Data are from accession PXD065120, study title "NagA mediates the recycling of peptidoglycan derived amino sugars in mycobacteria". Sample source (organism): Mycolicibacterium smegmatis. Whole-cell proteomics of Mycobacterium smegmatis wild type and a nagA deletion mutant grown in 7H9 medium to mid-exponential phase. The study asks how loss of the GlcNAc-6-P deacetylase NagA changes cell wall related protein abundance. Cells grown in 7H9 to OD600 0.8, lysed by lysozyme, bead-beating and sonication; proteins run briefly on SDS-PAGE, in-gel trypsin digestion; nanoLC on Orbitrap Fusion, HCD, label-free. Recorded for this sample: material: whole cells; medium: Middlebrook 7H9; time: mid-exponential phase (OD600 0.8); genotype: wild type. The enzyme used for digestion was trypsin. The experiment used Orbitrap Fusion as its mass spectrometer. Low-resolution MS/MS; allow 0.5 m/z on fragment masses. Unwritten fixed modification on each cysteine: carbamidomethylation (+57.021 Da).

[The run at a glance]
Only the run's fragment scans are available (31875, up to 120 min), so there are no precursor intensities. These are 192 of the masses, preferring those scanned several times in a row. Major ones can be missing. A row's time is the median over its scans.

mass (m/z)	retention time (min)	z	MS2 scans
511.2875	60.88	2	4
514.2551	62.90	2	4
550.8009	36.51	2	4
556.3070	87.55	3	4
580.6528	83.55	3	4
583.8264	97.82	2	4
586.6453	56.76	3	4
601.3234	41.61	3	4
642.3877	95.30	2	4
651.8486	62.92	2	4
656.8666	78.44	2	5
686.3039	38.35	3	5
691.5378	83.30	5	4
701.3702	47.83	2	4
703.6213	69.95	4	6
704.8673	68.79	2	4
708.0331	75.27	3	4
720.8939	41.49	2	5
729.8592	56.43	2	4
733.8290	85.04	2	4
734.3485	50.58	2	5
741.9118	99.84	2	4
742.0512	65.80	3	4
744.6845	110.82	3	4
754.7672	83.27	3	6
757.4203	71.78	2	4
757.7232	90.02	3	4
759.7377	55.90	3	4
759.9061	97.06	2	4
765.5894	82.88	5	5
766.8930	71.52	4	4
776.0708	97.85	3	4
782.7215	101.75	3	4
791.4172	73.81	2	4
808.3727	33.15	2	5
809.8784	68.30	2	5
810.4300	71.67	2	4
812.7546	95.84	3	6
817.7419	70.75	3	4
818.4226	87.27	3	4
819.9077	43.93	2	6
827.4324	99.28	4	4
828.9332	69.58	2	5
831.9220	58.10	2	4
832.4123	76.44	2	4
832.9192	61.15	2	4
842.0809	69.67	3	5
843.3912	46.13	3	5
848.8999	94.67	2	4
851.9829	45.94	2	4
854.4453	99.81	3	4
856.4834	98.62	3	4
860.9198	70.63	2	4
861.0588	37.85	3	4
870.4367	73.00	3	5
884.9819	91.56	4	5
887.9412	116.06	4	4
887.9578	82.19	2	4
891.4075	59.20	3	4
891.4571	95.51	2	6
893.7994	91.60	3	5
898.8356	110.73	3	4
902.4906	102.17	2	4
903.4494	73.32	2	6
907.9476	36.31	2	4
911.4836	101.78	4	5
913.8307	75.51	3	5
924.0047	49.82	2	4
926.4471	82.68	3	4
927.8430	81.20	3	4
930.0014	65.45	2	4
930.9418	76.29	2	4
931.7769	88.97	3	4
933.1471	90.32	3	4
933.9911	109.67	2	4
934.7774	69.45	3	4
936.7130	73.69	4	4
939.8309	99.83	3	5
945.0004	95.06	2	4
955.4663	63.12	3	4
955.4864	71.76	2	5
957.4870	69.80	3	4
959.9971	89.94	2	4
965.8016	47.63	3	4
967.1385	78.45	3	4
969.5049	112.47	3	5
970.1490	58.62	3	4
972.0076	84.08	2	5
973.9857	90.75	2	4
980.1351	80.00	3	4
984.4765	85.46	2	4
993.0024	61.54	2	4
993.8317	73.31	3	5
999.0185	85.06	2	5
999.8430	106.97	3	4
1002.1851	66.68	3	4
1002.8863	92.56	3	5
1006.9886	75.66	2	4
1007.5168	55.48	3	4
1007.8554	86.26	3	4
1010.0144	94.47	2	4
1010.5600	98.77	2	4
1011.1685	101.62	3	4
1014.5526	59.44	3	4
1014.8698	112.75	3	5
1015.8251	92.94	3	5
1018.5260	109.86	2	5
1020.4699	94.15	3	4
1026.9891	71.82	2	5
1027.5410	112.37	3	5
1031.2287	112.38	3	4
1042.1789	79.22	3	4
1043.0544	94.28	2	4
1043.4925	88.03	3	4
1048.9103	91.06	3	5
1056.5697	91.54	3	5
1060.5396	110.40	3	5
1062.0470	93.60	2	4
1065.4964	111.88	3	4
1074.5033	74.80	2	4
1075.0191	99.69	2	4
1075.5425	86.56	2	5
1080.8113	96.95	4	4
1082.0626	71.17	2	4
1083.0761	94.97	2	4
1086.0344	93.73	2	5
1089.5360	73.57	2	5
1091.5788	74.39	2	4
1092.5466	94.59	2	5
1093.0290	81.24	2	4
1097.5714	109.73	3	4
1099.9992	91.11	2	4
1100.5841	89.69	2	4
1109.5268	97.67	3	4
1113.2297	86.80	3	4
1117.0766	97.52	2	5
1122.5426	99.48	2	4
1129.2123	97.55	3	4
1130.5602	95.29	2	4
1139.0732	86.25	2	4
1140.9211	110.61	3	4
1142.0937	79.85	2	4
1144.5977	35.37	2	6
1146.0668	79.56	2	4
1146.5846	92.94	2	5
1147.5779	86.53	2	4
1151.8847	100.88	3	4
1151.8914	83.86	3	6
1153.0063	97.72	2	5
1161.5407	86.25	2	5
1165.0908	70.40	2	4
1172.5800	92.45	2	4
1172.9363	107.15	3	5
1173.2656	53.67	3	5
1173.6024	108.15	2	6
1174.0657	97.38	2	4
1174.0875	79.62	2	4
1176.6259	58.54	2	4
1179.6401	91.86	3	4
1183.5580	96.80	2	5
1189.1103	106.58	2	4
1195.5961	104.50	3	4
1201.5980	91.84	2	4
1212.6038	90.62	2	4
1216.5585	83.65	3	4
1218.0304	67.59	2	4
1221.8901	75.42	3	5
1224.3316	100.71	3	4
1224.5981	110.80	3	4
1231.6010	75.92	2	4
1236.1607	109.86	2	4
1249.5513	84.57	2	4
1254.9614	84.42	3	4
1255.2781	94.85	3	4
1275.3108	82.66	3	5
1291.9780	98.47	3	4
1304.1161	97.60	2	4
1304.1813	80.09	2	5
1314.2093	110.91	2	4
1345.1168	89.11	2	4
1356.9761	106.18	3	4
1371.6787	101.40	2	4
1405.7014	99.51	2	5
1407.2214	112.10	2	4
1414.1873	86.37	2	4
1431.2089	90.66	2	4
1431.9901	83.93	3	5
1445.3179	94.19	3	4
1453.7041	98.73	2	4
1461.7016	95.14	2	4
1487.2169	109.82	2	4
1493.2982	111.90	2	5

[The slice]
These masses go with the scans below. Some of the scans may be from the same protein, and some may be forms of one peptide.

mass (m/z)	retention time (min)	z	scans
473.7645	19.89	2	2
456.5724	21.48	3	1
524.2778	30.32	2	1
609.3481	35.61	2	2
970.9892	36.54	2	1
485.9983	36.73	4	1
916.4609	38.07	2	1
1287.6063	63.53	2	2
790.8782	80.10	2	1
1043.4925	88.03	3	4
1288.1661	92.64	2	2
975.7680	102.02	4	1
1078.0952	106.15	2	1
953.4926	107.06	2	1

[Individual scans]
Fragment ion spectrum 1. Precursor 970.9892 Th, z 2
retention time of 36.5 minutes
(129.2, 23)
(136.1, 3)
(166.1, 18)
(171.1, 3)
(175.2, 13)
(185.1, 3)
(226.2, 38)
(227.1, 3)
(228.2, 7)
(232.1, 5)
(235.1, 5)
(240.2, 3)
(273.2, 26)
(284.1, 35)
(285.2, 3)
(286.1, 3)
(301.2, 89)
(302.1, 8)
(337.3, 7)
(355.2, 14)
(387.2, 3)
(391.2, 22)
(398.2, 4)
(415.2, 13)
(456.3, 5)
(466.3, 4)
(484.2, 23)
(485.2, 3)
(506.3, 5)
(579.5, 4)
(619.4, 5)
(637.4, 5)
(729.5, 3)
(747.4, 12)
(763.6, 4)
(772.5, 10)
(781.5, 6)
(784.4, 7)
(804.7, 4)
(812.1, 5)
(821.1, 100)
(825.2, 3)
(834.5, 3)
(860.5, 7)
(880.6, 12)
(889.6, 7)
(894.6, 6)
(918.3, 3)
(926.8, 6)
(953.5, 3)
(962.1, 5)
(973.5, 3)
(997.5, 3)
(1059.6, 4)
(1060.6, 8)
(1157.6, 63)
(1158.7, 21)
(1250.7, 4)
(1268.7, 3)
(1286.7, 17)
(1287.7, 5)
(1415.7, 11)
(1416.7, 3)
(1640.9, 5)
Peak labels: 175.2: y1 | 391.2: y3 | 506.3: y4 | 619.4: y5 | 747.4: y6 | 860.5: y7 | 973.5: y8 | 1060.6: y9 | 1157.6: y10 | 579.5: y10^2 | 1286.7: y11 | 1415.7: y12 | 772.5: y13^2 | 1640.9: y14 | 821.1: y14^2 | 889.6: y15^2 | 301.2: b2 | 398.2: b3 | 784.4: b6 | 286.1: y2-18 | 729.5: y6-18 | 1268.7: y11-18 | 880.6: y15-18^2 | 284.1: b2-17 | 637.4: b5-18 | 273.2: a2 | 962.1: p-18^2 | 1158.7: y10 iso1 | 1287.7: y11 iso1 | 1416.7: y12 iso1
Leading candidate: YHPKEEPSLIQIDSER
Match confidence: firm, 99%
Protein: Small ribosomal subunit protein bS16 (rpsP, A0QV37)

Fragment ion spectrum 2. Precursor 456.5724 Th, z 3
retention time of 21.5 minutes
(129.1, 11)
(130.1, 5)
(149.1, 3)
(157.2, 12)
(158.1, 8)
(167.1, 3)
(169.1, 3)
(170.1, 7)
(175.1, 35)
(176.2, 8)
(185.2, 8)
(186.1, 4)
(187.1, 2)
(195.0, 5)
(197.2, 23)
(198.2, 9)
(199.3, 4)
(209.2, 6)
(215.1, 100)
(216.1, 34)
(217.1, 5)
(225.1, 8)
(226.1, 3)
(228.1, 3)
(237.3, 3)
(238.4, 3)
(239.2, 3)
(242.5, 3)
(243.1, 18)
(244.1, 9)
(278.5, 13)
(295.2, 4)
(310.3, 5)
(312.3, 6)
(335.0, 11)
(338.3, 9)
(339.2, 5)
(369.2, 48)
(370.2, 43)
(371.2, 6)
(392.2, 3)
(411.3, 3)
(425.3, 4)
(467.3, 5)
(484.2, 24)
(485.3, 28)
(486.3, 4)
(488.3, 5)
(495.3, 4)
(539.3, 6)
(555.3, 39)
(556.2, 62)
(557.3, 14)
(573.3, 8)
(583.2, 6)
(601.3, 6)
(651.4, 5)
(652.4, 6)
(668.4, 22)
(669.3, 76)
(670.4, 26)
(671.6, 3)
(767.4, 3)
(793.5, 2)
Peak labels: 175.1: y1 | 411.3: y3 | 556.2: y10^2 | 488.3: b4 | 601.3: b5 | 157.2: y1-18 | 369.2: b3-18
Leading candidate: TRETLPSGDVHR
Match confidence: firm, 99%
Protein: isochorismate synthase (entC, I7G5C0)

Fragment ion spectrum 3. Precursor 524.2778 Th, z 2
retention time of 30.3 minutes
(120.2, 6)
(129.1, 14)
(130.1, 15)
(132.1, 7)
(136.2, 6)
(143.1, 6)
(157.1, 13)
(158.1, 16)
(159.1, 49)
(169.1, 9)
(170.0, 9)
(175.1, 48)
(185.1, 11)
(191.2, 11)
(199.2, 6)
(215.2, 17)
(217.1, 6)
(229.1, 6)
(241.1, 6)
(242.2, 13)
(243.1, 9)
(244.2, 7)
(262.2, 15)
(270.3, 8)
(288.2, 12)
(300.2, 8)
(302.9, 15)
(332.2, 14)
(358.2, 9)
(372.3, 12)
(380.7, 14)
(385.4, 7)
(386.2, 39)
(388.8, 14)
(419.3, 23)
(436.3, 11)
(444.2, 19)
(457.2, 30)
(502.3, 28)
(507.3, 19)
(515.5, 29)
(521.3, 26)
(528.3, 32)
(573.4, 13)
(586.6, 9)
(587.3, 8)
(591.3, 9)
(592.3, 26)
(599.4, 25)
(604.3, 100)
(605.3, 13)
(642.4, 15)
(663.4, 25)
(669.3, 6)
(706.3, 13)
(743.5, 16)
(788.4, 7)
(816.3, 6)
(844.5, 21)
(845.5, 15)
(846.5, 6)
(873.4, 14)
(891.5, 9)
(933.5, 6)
Peak labels: 175.1: y1 | 436.3: y4 | 507.3: y5 | 604.3: y6 | 302.9: y6^2 | 288.2: b2 | 444.2: b3 | 669.3: b6 | 816.3: b7 | 873.4: b8 | 157.1: y1-18 | 158.1: y1-17 | 215.2: y2-17 | 419.3: y4-17 | 587.3: y6-17 | 743.5: y7-17 | 270.3: b2-18 | 788.4: a7 | 515.5: p-18^2 | 120.2: F immonium | 605.3: y6 iso1
Leading candidate: WTRPAGFGR
Match confidence: firm, 99%
Protein: Aminoglycoside phosphotransferase (MSMEG_0270, A0QP47)

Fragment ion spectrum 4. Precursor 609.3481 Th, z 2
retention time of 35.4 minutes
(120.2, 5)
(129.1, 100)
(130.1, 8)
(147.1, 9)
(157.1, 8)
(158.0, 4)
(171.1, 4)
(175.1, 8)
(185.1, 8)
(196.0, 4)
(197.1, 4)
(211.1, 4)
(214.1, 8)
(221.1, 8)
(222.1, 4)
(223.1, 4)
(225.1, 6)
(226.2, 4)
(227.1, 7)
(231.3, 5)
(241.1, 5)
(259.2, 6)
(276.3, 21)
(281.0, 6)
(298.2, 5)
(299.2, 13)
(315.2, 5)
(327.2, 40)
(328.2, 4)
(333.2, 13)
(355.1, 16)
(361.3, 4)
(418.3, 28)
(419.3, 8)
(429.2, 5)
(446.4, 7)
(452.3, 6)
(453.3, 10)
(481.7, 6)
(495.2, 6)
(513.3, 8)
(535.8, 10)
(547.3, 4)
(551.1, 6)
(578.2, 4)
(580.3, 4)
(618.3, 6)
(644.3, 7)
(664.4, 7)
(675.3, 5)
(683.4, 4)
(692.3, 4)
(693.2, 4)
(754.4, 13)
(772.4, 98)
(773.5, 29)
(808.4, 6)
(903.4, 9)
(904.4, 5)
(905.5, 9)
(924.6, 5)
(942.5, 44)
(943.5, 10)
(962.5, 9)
Peak labels: 147.1: y1 | 361.3: y3 | 418.3: y4 | 547.3: y5 | 618.3: y6 | 675.3: y7 | 772.4: y8 | 942.5: y10 | 535.8: y11^2 | 276.3: b2 | 333.2: b3 | 446.4: b4 | 129.1: y1-18 | 754.4: y8-18 | 924.6: y10-18 | 259.2: b2-17 | 315.2: b3-18 | 429.2: b4-17 | 327.2: b7-18^2 | 419.3: y4 iso1 | 773.5: y8 iso1 | 943.5: y10 iso1
Leading candidate: FKGLPGAEGTLK
Match confidence: firm, 99%
Protein: Small ribosomal subunit protein bS16 (rpsP, A0QV37)

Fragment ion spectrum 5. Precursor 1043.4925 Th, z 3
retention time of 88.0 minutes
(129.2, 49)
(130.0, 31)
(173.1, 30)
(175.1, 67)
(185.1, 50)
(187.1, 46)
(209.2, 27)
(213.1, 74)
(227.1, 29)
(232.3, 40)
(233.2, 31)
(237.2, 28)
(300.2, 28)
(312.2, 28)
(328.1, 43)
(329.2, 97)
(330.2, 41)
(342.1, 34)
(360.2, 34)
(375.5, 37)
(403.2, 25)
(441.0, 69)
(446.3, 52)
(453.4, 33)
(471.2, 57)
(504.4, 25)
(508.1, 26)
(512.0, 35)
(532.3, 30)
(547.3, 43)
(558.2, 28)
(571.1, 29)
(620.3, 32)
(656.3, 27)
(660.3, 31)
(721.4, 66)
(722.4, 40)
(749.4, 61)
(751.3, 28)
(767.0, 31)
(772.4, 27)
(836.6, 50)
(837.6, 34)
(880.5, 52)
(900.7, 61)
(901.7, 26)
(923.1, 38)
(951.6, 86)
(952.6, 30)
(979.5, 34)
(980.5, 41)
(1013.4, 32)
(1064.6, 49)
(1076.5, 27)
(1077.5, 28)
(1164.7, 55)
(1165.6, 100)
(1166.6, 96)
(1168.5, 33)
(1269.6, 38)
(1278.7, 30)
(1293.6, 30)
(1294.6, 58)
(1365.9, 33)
Peak labels: 175.1: y1 | 232.3: y2 | 173.1: y3^2 | 446.3: y4 | 721.4: y6 | 836.6: y7 | 951.6: y8 | 1064.6: y9 | 1165.6: y10 | 1365.9: y12 | 237.2: b2 | 620.3: b5 | 749.4: b6 | 375.5: b6^2 | 880.5: b7 | 441.0: b7^2 | 979.5: b8 | 547.3: b10^2 | 1164.7: b11 | 1293.6: b12 | 1076.5: b10-17 | 209.2: a2 | 722.4: y6 iso1 | 837.6: y7 iso1 | 952.6: y8 iso1
Leading candidate: HVVHFEMVGGAEPDEESLTLDDFQTLGR
Match confidence: firm, 99%
Protein: Aminoglycoside phosphotransferase (MSMEG_0270, A0QP47)

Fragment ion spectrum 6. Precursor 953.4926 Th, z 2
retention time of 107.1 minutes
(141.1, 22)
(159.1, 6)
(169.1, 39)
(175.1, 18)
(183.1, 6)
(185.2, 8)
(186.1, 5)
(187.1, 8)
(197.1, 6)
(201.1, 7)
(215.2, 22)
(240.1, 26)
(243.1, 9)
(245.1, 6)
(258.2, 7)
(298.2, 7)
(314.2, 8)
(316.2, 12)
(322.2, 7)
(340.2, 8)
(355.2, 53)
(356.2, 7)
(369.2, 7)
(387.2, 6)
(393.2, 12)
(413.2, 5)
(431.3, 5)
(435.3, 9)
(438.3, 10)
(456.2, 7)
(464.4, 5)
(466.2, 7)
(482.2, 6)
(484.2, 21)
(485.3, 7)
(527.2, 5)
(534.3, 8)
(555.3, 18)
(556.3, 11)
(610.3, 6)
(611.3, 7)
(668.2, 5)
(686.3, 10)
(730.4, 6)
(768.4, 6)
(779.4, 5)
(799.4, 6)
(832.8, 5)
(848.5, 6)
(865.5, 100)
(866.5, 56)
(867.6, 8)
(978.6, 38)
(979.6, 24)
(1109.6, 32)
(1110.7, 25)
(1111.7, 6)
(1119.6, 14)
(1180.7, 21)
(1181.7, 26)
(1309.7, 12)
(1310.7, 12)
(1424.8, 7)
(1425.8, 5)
Peak labels: 175.1: y1 | 435.3: y3 | 534.3: y4 | 768.4: y6 | 865.5: y7 | 978.6: y8 | 1109.6: y9 | 555.3: y9^2 | 1180.7: y10 | 1309.7: y11 | 1424.8: y12 | 243.1: b2 | 340.2: b3 | 482.2: b5 | 848.5: y7-17 | 322.2: b3-18 | 393.2: b4-18 | 779.4: b8-18 | 215.2: a2 | 866.5: y7 iso1 | 979.6: y8 iso1 | 1110.7: y9 iso1 | 1310.7: y11 iso1 | 1425.8: y12 iso1
Leading candidate: ELPAADEAMLPSFVFLR
Match confidence: firm, 99%
Protein: Aminoglycoside phosphotransferase (MSMEG_0270, A0QP47)

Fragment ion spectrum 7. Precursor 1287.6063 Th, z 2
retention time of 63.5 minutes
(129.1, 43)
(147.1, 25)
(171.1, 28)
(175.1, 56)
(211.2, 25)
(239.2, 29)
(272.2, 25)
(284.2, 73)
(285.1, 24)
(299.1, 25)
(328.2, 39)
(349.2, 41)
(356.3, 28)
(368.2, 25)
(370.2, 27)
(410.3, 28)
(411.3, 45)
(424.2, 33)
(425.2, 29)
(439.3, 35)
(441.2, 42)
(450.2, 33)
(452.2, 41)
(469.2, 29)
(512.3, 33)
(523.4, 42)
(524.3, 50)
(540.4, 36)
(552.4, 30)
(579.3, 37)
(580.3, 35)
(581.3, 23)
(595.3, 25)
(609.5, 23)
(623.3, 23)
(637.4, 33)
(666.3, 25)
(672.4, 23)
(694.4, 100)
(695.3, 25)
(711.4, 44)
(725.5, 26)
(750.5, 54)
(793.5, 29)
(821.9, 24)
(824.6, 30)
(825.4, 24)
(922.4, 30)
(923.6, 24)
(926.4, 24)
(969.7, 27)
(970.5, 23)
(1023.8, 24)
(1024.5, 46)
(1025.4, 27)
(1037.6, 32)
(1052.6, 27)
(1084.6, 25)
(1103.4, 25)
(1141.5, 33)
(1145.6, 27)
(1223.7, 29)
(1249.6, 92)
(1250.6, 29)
Peak labels: 147.1: y1 | 349.2: y3 | 450.2: y4 | 579.3: y5 | 694.4: y6 | 793.5: y7 | 922.4: y8 | 1037.6: y9 | 1249.6: y11 | 171.1: b2 | 284.2: b3 | 469.2: b5 | 540.4: b6 | 711.4: b9 | 824.6: b10 | 923.6: b11 | 129.1: y1-18 | 452.2: b5-17 | 637.4: b8-17 | 695.3: y6 iso1 | 1250.6: y11 iso1
Leading candidate: VALANAGGGIVAESDPDDEVDETTTK
Match confidence: firm, 99%
Protein: isochorismate synthase (entC, I7G5C0)

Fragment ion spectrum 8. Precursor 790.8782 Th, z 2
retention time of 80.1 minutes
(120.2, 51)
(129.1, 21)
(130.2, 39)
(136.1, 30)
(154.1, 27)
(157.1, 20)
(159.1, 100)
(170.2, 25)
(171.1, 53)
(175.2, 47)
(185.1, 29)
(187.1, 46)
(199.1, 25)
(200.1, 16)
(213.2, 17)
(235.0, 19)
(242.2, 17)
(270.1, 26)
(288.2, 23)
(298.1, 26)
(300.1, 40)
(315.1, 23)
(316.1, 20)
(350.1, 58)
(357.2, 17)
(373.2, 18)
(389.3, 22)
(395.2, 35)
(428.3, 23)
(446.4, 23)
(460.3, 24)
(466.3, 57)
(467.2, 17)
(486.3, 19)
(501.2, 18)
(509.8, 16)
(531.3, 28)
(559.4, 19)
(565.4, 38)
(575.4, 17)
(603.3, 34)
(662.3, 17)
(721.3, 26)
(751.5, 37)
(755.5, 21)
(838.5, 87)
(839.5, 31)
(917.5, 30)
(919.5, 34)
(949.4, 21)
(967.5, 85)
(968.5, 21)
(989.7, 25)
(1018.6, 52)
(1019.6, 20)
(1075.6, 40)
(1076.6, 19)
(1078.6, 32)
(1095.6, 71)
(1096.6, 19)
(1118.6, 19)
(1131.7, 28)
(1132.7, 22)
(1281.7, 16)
Peak labels: 175.2: y1 | 395.2: y3 | 466.3: y4 | 565.4: y5 | 751.5: y6 | 838.5: y7 | 967.5: y8 | 1095.6: y9 | 1281.7: y10 | 171.1: b2 | 300.1: b3 | 486.3: b4 | 157.1: y1-18 | 136.1: Y immonium | 159.1: W immonium | 467.2: y4 iso1 | 839.5: y7 iso1 | 968.5: y8 iso1 | 1096.6: y9 iso1
Leading candidate: LGEWQESWVAGYR
Match confidence: firm, 99%
Protein: Aminoglycoside phosphotransferase (MSMEG_0270, A0QP47)

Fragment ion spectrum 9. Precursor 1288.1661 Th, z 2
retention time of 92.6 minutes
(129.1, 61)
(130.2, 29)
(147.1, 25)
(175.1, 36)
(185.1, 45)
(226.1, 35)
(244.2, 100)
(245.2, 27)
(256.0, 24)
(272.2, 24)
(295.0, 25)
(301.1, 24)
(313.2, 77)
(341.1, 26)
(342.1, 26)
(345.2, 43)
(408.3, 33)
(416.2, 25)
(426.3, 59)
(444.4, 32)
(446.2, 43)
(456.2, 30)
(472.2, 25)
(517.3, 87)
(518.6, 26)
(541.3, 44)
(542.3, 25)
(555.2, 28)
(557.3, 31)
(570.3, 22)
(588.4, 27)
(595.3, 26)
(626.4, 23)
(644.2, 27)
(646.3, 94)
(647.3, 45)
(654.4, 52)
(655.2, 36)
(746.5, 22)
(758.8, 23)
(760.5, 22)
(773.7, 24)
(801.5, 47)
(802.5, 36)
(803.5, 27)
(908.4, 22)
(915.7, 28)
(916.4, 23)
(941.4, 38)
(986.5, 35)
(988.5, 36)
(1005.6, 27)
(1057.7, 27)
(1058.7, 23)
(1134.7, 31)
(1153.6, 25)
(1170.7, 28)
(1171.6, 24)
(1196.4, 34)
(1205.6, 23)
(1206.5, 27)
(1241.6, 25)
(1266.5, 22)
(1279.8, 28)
Peak labels: 147.1: y1 | 244.2: y2 | 345.2: y3 | 446.2: y4 | 517.3: y5 | 588.4: y6 | 760.5: y8 | 1005.6: y11 | 1134.7: y12 | 1205.6: y13 | 1196.4: y24^2 | 185.1: b2 | 313.2: b3 | 426.3: b4 | 541.3: b5 | 654.4: b6 | 801.5: b7 | 986.5: b9 | 1057.7: b10 | 1170.7: b11 | 1241.6: b12 | 129.1: y1-18 | 226.1: y2-18 | 570.3: y6-18 | 988.5: y11-17 | 408.3: b4-18 | 1153.6: b11-17 | 626.4: a6 | 1058.7: b10 iso1 | 1171.6: b11 iso1
Leading candidate: PSKLDLFNAALAEAESGTTAAATTPK
Match confidence: firm, 99%
Protein: Small ribosomal subunit protein bS16 (rpsP, A0QV37)

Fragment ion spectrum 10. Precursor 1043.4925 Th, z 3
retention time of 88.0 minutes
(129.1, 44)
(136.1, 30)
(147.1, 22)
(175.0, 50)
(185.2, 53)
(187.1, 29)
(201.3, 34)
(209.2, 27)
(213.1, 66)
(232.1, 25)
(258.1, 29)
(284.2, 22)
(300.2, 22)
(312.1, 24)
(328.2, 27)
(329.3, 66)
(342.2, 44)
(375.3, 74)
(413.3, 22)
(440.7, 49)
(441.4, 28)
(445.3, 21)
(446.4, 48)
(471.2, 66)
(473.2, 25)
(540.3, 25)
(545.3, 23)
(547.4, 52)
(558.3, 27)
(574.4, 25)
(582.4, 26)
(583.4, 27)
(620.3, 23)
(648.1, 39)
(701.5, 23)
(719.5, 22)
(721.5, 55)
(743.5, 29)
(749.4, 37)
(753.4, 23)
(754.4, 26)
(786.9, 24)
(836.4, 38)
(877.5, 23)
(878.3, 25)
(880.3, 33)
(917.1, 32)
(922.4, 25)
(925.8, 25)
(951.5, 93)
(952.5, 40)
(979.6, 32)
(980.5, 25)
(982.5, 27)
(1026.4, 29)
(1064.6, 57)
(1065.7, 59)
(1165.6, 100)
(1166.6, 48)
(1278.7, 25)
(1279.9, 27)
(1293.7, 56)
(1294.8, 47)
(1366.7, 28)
Same precursor as scan 5 and at about the same time. Shared peaks include scan 5's y1, y2, y4, y6, y7, y8, y9 and y10.
Peak labels: 175.0: y1 | 232.1: y2 | 446.4: y4 | 574.4: y5 | 721.5: y6 | 836.4: y7 | 951.5: y8 | 1064.6: y9 | 1165.6: y10 | 1278.7: y11 | 473.2: b4 | 620.3: b5 | 749.4: b6 | 375.3: b6^2 | 880.3: b7 | 440.7: b7^2 | 979.6: b8 | 547.4: b10^2 | 1293.7: b12 | 753.4: b14^2 | 982.5: b18^2 | 328.2: y3-17 | 917.1: b17-18^2 | 209.2: a2 | 445.3: a4 | 952.5: y8 iso1 | 980.5: b8 iso1 | 1166.6: y10 iso1 | 1294.8: b12 iso1
Leading candidate: HVVHFEMVGGAEPDEESLTLDDFQTLGR
Match confidence: firm, 99%
Protein: Aminoglycoside phosphotransferase (MSMEG_0270, A0QP47)

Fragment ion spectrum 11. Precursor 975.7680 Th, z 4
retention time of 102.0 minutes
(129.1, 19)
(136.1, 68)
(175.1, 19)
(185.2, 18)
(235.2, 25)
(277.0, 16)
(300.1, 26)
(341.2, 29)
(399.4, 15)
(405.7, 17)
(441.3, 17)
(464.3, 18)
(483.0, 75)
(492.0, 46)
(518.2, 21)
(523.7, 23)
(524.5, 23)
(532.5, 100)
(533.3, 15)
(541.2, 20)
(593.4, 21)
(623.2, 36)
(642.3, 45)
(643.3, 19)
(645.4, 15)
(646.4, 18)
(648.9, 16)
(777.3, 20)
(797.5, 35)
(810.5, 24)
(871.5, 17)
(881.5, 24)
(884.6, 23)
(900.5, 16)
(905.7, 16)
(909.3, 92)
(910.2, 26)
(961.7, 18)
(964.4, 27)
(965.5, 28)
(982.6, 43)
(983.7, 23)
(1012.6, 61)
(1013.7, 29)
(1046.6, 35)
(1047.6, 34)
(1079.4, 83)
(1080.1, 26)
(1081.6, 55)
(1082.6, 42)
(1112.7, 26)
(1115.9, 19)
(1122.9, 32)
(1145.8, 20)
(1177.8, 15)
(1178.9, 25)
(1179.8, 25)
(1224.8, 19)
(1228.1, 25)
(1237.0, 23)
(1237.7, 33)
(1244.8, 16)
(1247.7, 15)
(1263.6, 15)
Peak labels: 175.1: y1 | 797.5: y7 | 399.4: y7^2 | 884.6: y8 | 1012.6: y10 | 1224.8: y12 | 909.3: y18^2 | 1079.4: y22^2 | 1122.9: y23^2 | 341.2: b3 | 642.3: b6 | 810.5: b8 | 405.7: b8^2 | 881.5: b9 | 492.0: b10^2 | 1081.6: b11 | 541.2: b11^2 | 623.2: b12^2 | 964.4: b10-18 | 965.5: b10-17 | 129.1: a1 | 441.3: y4-17 or b9^2 | 982.6: b10 or b30^3 | 136.1: Y immonium | 643.3: b6 iso1 | 1013.7: y10 iso1 | 1082.6: b11 iso1
Leading candidate: RLADADPAATVYLADLSPAGDPHTGTVLVGASPELLVAR
Match confidence: good, 90%
Protein: isochorismate synthase (entC, I7G5C0)

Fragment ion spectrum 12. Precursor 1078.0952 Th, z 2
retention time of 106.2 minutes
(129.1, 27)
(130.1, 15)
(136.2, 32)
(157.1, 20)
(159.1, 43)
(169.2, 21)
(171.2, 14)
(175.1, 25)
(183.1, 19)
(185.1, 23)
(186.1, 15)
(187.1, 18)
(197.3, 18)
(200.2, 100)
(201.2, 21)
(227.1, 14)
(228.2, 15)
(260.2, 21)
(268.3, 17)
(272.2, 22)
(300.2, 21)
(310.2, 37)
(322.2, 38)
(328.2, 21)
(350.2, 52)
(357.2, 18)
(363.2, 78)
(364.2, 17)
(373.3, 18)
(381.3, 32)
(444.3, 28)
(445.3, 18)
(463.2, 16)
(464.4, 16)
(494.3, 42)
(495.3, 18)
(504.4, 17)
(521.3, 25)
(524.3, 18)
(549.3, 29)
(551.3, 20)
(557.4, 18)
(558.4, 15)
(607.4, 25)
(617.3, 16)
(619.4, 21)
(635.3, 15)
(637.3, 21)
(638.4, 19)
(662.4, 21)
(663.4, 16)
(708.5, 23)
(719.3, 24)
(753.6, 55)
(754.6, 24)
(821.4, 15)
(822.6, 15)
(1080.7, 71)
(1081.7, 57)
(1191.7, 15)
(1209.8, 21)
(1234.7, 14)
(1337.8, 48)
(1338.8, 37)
Peak labels: 260.2: y2 | 373.3: y3 | 444.3: y4 | 557.4: y5 | 753.6: y7 | 1080.7: y10 | 1209.8: y11 | 1337.8: y13 | 200.2: b2 | 363.2: b3 | 549.3: b4 | 662.4: b5 | 719.3: b6 | 129.1: y1-18 | 1191.7: y11-18 | 183.1: b2-17 | 521.3: a4 | 136.2: Y immonium | 159.1: W immonium | 364.2: b3 iso1 | 754.6: y7 iso1 | 1081.7: y10 iso1 | 1338.8: y13 iso1
Leading candidate: AQYWLGVGAQ[+0.9840]PTEPVLALLK
Match confidence: good, 95%
Protein: Small ribosomal subunit protein bS16 (rpsP, A0QV37)

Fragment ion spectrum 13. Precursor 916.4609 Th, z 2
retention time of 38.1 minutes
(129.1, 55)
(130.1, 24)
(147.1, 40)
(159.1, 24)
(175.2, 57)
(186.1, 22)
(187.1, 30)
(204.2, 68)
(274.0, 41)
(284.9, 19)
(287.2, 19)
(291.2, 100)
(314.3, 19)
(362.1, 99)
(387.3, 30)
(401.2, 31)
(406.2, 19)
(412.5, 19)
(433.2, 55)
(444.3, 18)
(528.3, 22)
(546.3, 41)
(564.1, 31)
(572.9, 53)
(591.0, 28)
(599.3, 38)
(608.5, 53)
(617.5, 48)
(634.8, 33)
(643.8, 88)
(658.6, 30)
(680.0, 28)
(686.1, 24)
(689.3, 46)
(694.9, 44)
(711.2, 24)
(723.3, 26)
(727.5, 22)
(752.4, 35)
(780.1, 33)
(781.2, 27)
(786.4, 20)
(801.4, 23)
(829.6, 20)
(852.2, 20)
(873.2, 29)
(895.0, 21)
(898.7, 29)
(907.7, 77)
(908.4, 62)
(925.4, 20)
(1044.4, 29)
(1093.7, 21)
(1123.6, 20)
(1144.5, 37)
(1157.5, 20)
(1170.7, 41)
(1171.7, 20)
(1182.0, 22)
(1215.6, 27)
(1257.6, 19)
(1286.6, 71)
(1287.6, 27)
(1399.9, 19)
Peak labels: 147.1: y1 | 204.2: y2 | 291.2: y3 | 362.1: y4 | 433.2: y5 | 546.3: y6 | 617.5: y7 | 780.1: y16^2 | 873.2: y18^2 | 159.1: b2 | 274.0: b3 | 387.3: b4 | 1144.5: b11 | 572.9: b11^2 | 1286.6: b13 | 129.1: y1-18 | 186.1: y2-18 | 187.1: y2-17 | 528.3: y6-18 | 599.3: b6-18 | 608.5: y13^2 or b12^2 | 1215.6: y13 or b12 | 907.7: p-18^2 | 1287.6: b13 iso1
Leading candidate: SADLETDRANAAALAASGK
Match confidence: firm, 99%
Protein: isochorismate synthase (entC, I7G5C0)

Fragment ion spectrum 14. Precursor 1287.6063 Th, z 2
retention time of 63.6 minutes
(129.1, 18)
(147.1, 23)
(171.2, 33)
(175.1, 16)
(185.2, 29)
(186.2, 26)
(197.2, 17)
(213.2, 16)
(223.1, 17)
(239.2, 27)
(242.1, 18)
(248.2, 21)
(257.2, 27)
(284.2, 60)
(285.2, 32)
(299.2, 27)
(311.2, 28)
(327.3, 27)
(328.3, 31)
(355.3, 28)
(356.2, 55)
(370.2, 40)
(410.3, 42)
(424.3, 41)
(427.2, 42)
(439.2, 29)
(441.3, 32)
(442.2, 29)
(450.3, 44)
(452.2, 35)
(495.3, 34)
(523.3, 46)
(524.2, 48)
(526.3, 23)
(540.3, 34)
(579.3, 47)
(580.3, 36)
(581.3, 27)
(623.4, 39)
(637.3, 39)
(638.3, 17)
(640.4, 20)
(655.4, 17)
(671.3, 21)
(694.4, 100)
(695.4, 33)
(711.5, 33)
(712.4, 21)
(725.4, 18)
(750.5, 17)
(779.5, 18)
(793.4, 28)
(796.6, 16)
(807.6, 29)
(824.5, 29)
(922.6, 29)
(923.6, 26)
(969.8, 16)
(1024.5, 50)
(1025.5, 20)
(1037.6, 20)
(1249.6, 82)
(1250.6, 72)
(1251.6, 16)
Same precursor as scan 7 and at about the same time. The peaks in common include scan 7's b11, y1, y4, y5, y7, y8, y9 and y11.
Peak labels: 147.1: y1 | 248.2: y2 | 450.3: y4 | 579.3: y5 | 793.4: y7 | 922.6: y8 | 1037.6: y9 | 1249.6: y11 | 171.2: b2 | 284.2: b3 | 355.3: b4 | 540.3: b6 | 711.5: b9 | 824.5: b10 | 923.6: b11 | 129.1: y1-18 | 452.2: b5-17 | 523.3: b6-17 | 637.3: b8-17 | 807.6: b10-17 | 327.3: a4 | 441.3: a5 | 796.6: a10 | 694.4: y6 or b9-17 | 638.3: b8-17 iso1 | 1250.6: y11 iso1
Leading candidate: VALANAGGGIVAESDPDDEVDETTTK
Match confidence: firm, 99%
Protein: isochorismate synthase (entC, I7G5C0)

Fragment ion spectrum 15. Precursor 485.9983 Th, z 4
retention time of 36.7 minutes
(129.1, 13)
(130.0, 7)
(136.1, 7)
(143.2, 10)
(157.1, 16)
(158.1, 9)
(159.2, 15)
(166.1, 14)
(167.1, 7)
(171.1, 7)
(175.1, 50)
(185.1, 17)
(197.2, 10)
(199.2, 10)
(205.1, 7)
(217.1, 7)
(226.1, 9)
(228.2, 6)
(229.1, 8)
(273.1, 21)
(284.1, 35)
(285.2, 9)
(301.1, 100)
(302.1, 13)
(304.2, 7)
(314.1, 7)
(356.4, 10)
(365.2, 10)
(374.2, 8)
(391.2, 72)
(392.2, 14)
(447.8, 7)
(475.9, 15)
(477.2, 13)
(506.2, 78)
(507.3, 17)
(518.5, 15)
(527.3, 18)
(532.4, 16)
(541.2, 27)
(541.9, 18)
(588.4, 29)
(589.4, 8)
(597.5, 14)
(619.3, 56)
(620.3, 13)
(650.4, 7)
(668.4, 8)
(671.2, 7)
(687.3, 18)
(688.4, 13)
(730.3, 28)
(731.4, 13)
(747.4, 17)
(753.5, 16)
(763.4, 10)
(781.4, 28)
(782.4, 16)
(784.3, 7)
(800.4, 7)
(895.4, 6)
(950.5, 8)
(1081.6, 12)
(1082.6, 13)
Same neutral mass as scan 1, in a different charge state and at about the same time. Shared peaks include scan 1's b2, b6, y1, y3, y4, y5 and y6.
Peak labels: 175.1: y1 | 304.2: y2 | 391.2: y3 | 506.2: y4 | 619.3: y5 | 747.4: y6 | 301.1: b2 | 784.3: b6 | 1081.6: b9 | 541.2: b9^2 | 157.1: y1-18 | 730.3: y6-17 | 763.4: y13-18^2 | 950.5: b8-18 | 475.9: b8-18^2 | 532.4: b9-18^2 | 273.1: a2 | 392.2: y3 iso1 | 507.3: y4 iso1 | 620.3: y5 iso1 | 731.4: y6-17 iso1
Leading candidate: YHPKEEPSLIQIDSER
Match confidence: firm, 99%
Protein: Small ribosomal subunit protein bS16 (rpsP, A0QV37)

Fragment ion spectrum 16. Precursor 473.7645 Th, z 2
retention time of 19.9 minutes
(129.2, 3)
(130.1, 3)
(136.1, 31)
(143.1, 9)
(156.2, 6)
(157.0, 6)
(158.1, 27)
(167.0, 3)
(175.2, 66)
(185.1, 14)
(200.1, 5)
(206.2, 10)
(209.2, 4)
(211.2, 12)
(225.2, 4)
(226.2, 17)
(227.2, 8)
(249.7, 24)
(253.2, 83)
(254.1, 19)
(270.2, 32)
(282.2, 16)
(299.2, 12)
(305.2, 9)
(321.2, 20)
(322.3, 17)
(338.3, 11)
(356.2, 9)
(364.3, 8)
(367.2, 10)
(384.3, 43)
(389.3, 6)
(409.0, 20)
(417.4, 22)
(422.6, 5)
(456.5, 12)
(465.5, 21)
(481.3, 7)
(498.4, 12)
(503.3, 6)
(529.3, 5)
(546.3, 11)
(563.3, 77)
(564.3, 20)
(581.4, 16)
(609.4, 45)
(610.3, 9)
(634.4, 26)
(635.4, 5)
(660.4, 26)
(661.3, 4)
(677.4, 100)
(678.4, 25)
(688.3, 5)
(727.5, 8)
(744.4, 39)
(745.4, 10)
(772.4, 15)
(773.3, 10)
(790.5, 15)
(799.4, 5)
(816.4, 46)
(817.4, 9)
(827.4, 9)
Peak labels: 175.2: y1 | 338.3: y2 | 563.3: y4 | 282.2: y4^2 | 677.4: y5 | 417.4: y6^2 | 270.2: b2 | 384.3: b3 | 481.3: b4 | 609.4: b5 | 772.4: b6 | 157.0: y1-18 | 321.2: y2-17 | 546.3: y4-17 | 816.4: y6-17 | 253.2: b2-17 | 367.2: b3-17 | 356.2: a3 | 136.1: Y immonium | 564.3: y4 iso1 | 610.3: b5 iso1 | 678.4: y5 iso1 | 817.4: y6-17 iso1
Leading candidate: IRNPQYR
Match confidence: firm, 99%
Protein: Small ribosomal subunit protein bS16 (rpsP, A0QV37)

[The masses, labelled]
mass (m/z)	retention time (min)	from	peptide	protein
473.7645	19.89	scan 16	IRNPQYR	rpsP
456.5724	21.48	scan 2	TRETLPSGDVHR	entC
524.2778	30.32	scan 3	WTRPAGFGR	Aminoglycoside phosphotransferase (A0QP47)
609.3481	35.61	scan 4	FKGLPGAEGTLK	rpsP
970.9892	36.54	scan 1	YHPKEEPSLIQIDSER	rpsP
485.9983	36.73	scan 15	YHPKEEPSLIQIDSER	rpsP
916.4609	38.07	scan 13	SADLETDRANAAALAASGK	entC
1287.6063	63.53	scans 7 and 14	VALANAGGGIVAESDPDDEVDETTTK	entC
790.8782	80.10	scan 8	LGEWQESWVAGYR	Aminoglycoside phosphotransferase (A0QP47)
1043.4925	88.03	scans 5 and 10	HVVHFEMVGGAEPDEESLTLDDFQTLGR	Aminoglycoside phosphotransferase (A0QP47)
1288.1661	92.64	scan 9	PSKLDLFNAALAEAESGTTAAATTPK	rpsP
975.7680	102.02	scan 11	RLADADPAATVYLADLSPAGDPHTGTVLVGASPELLVAR	entC
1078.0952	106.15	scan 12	AQYWLGVGAQ[+0.9840]PTEPVLALLK	rpsP
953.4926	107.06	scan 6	ELPAADEAMLPSFVFLR	Aminoglycoside phosphotransferase (A0QP47)

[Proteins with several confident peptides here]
- Scans 1, 4, 9, 12, 15 and 16: 5 peptides of Small ribosomal subunit protein bS16 (rpsP, A0QV37). These scans cover residues 13-19, 40-75, 83-94 and 100-125 of its 156 residues.
- Scans 2, 7, 11, 13 and 14: 4 peptides of isochorismate synthase (entC, I7G5C0). These scans cover residues 85-96, 138-176, 193-211 and 331-356 of its 367 residues.
- Scans 3, 5, 6, 8 and 10: 4 peptides of Aminoglycoside phosphotransferase (MSMEG_0270, A0QP47). These scans cover residues 105-132, 144-152, 258-270 and 274-290 of its 334 residues.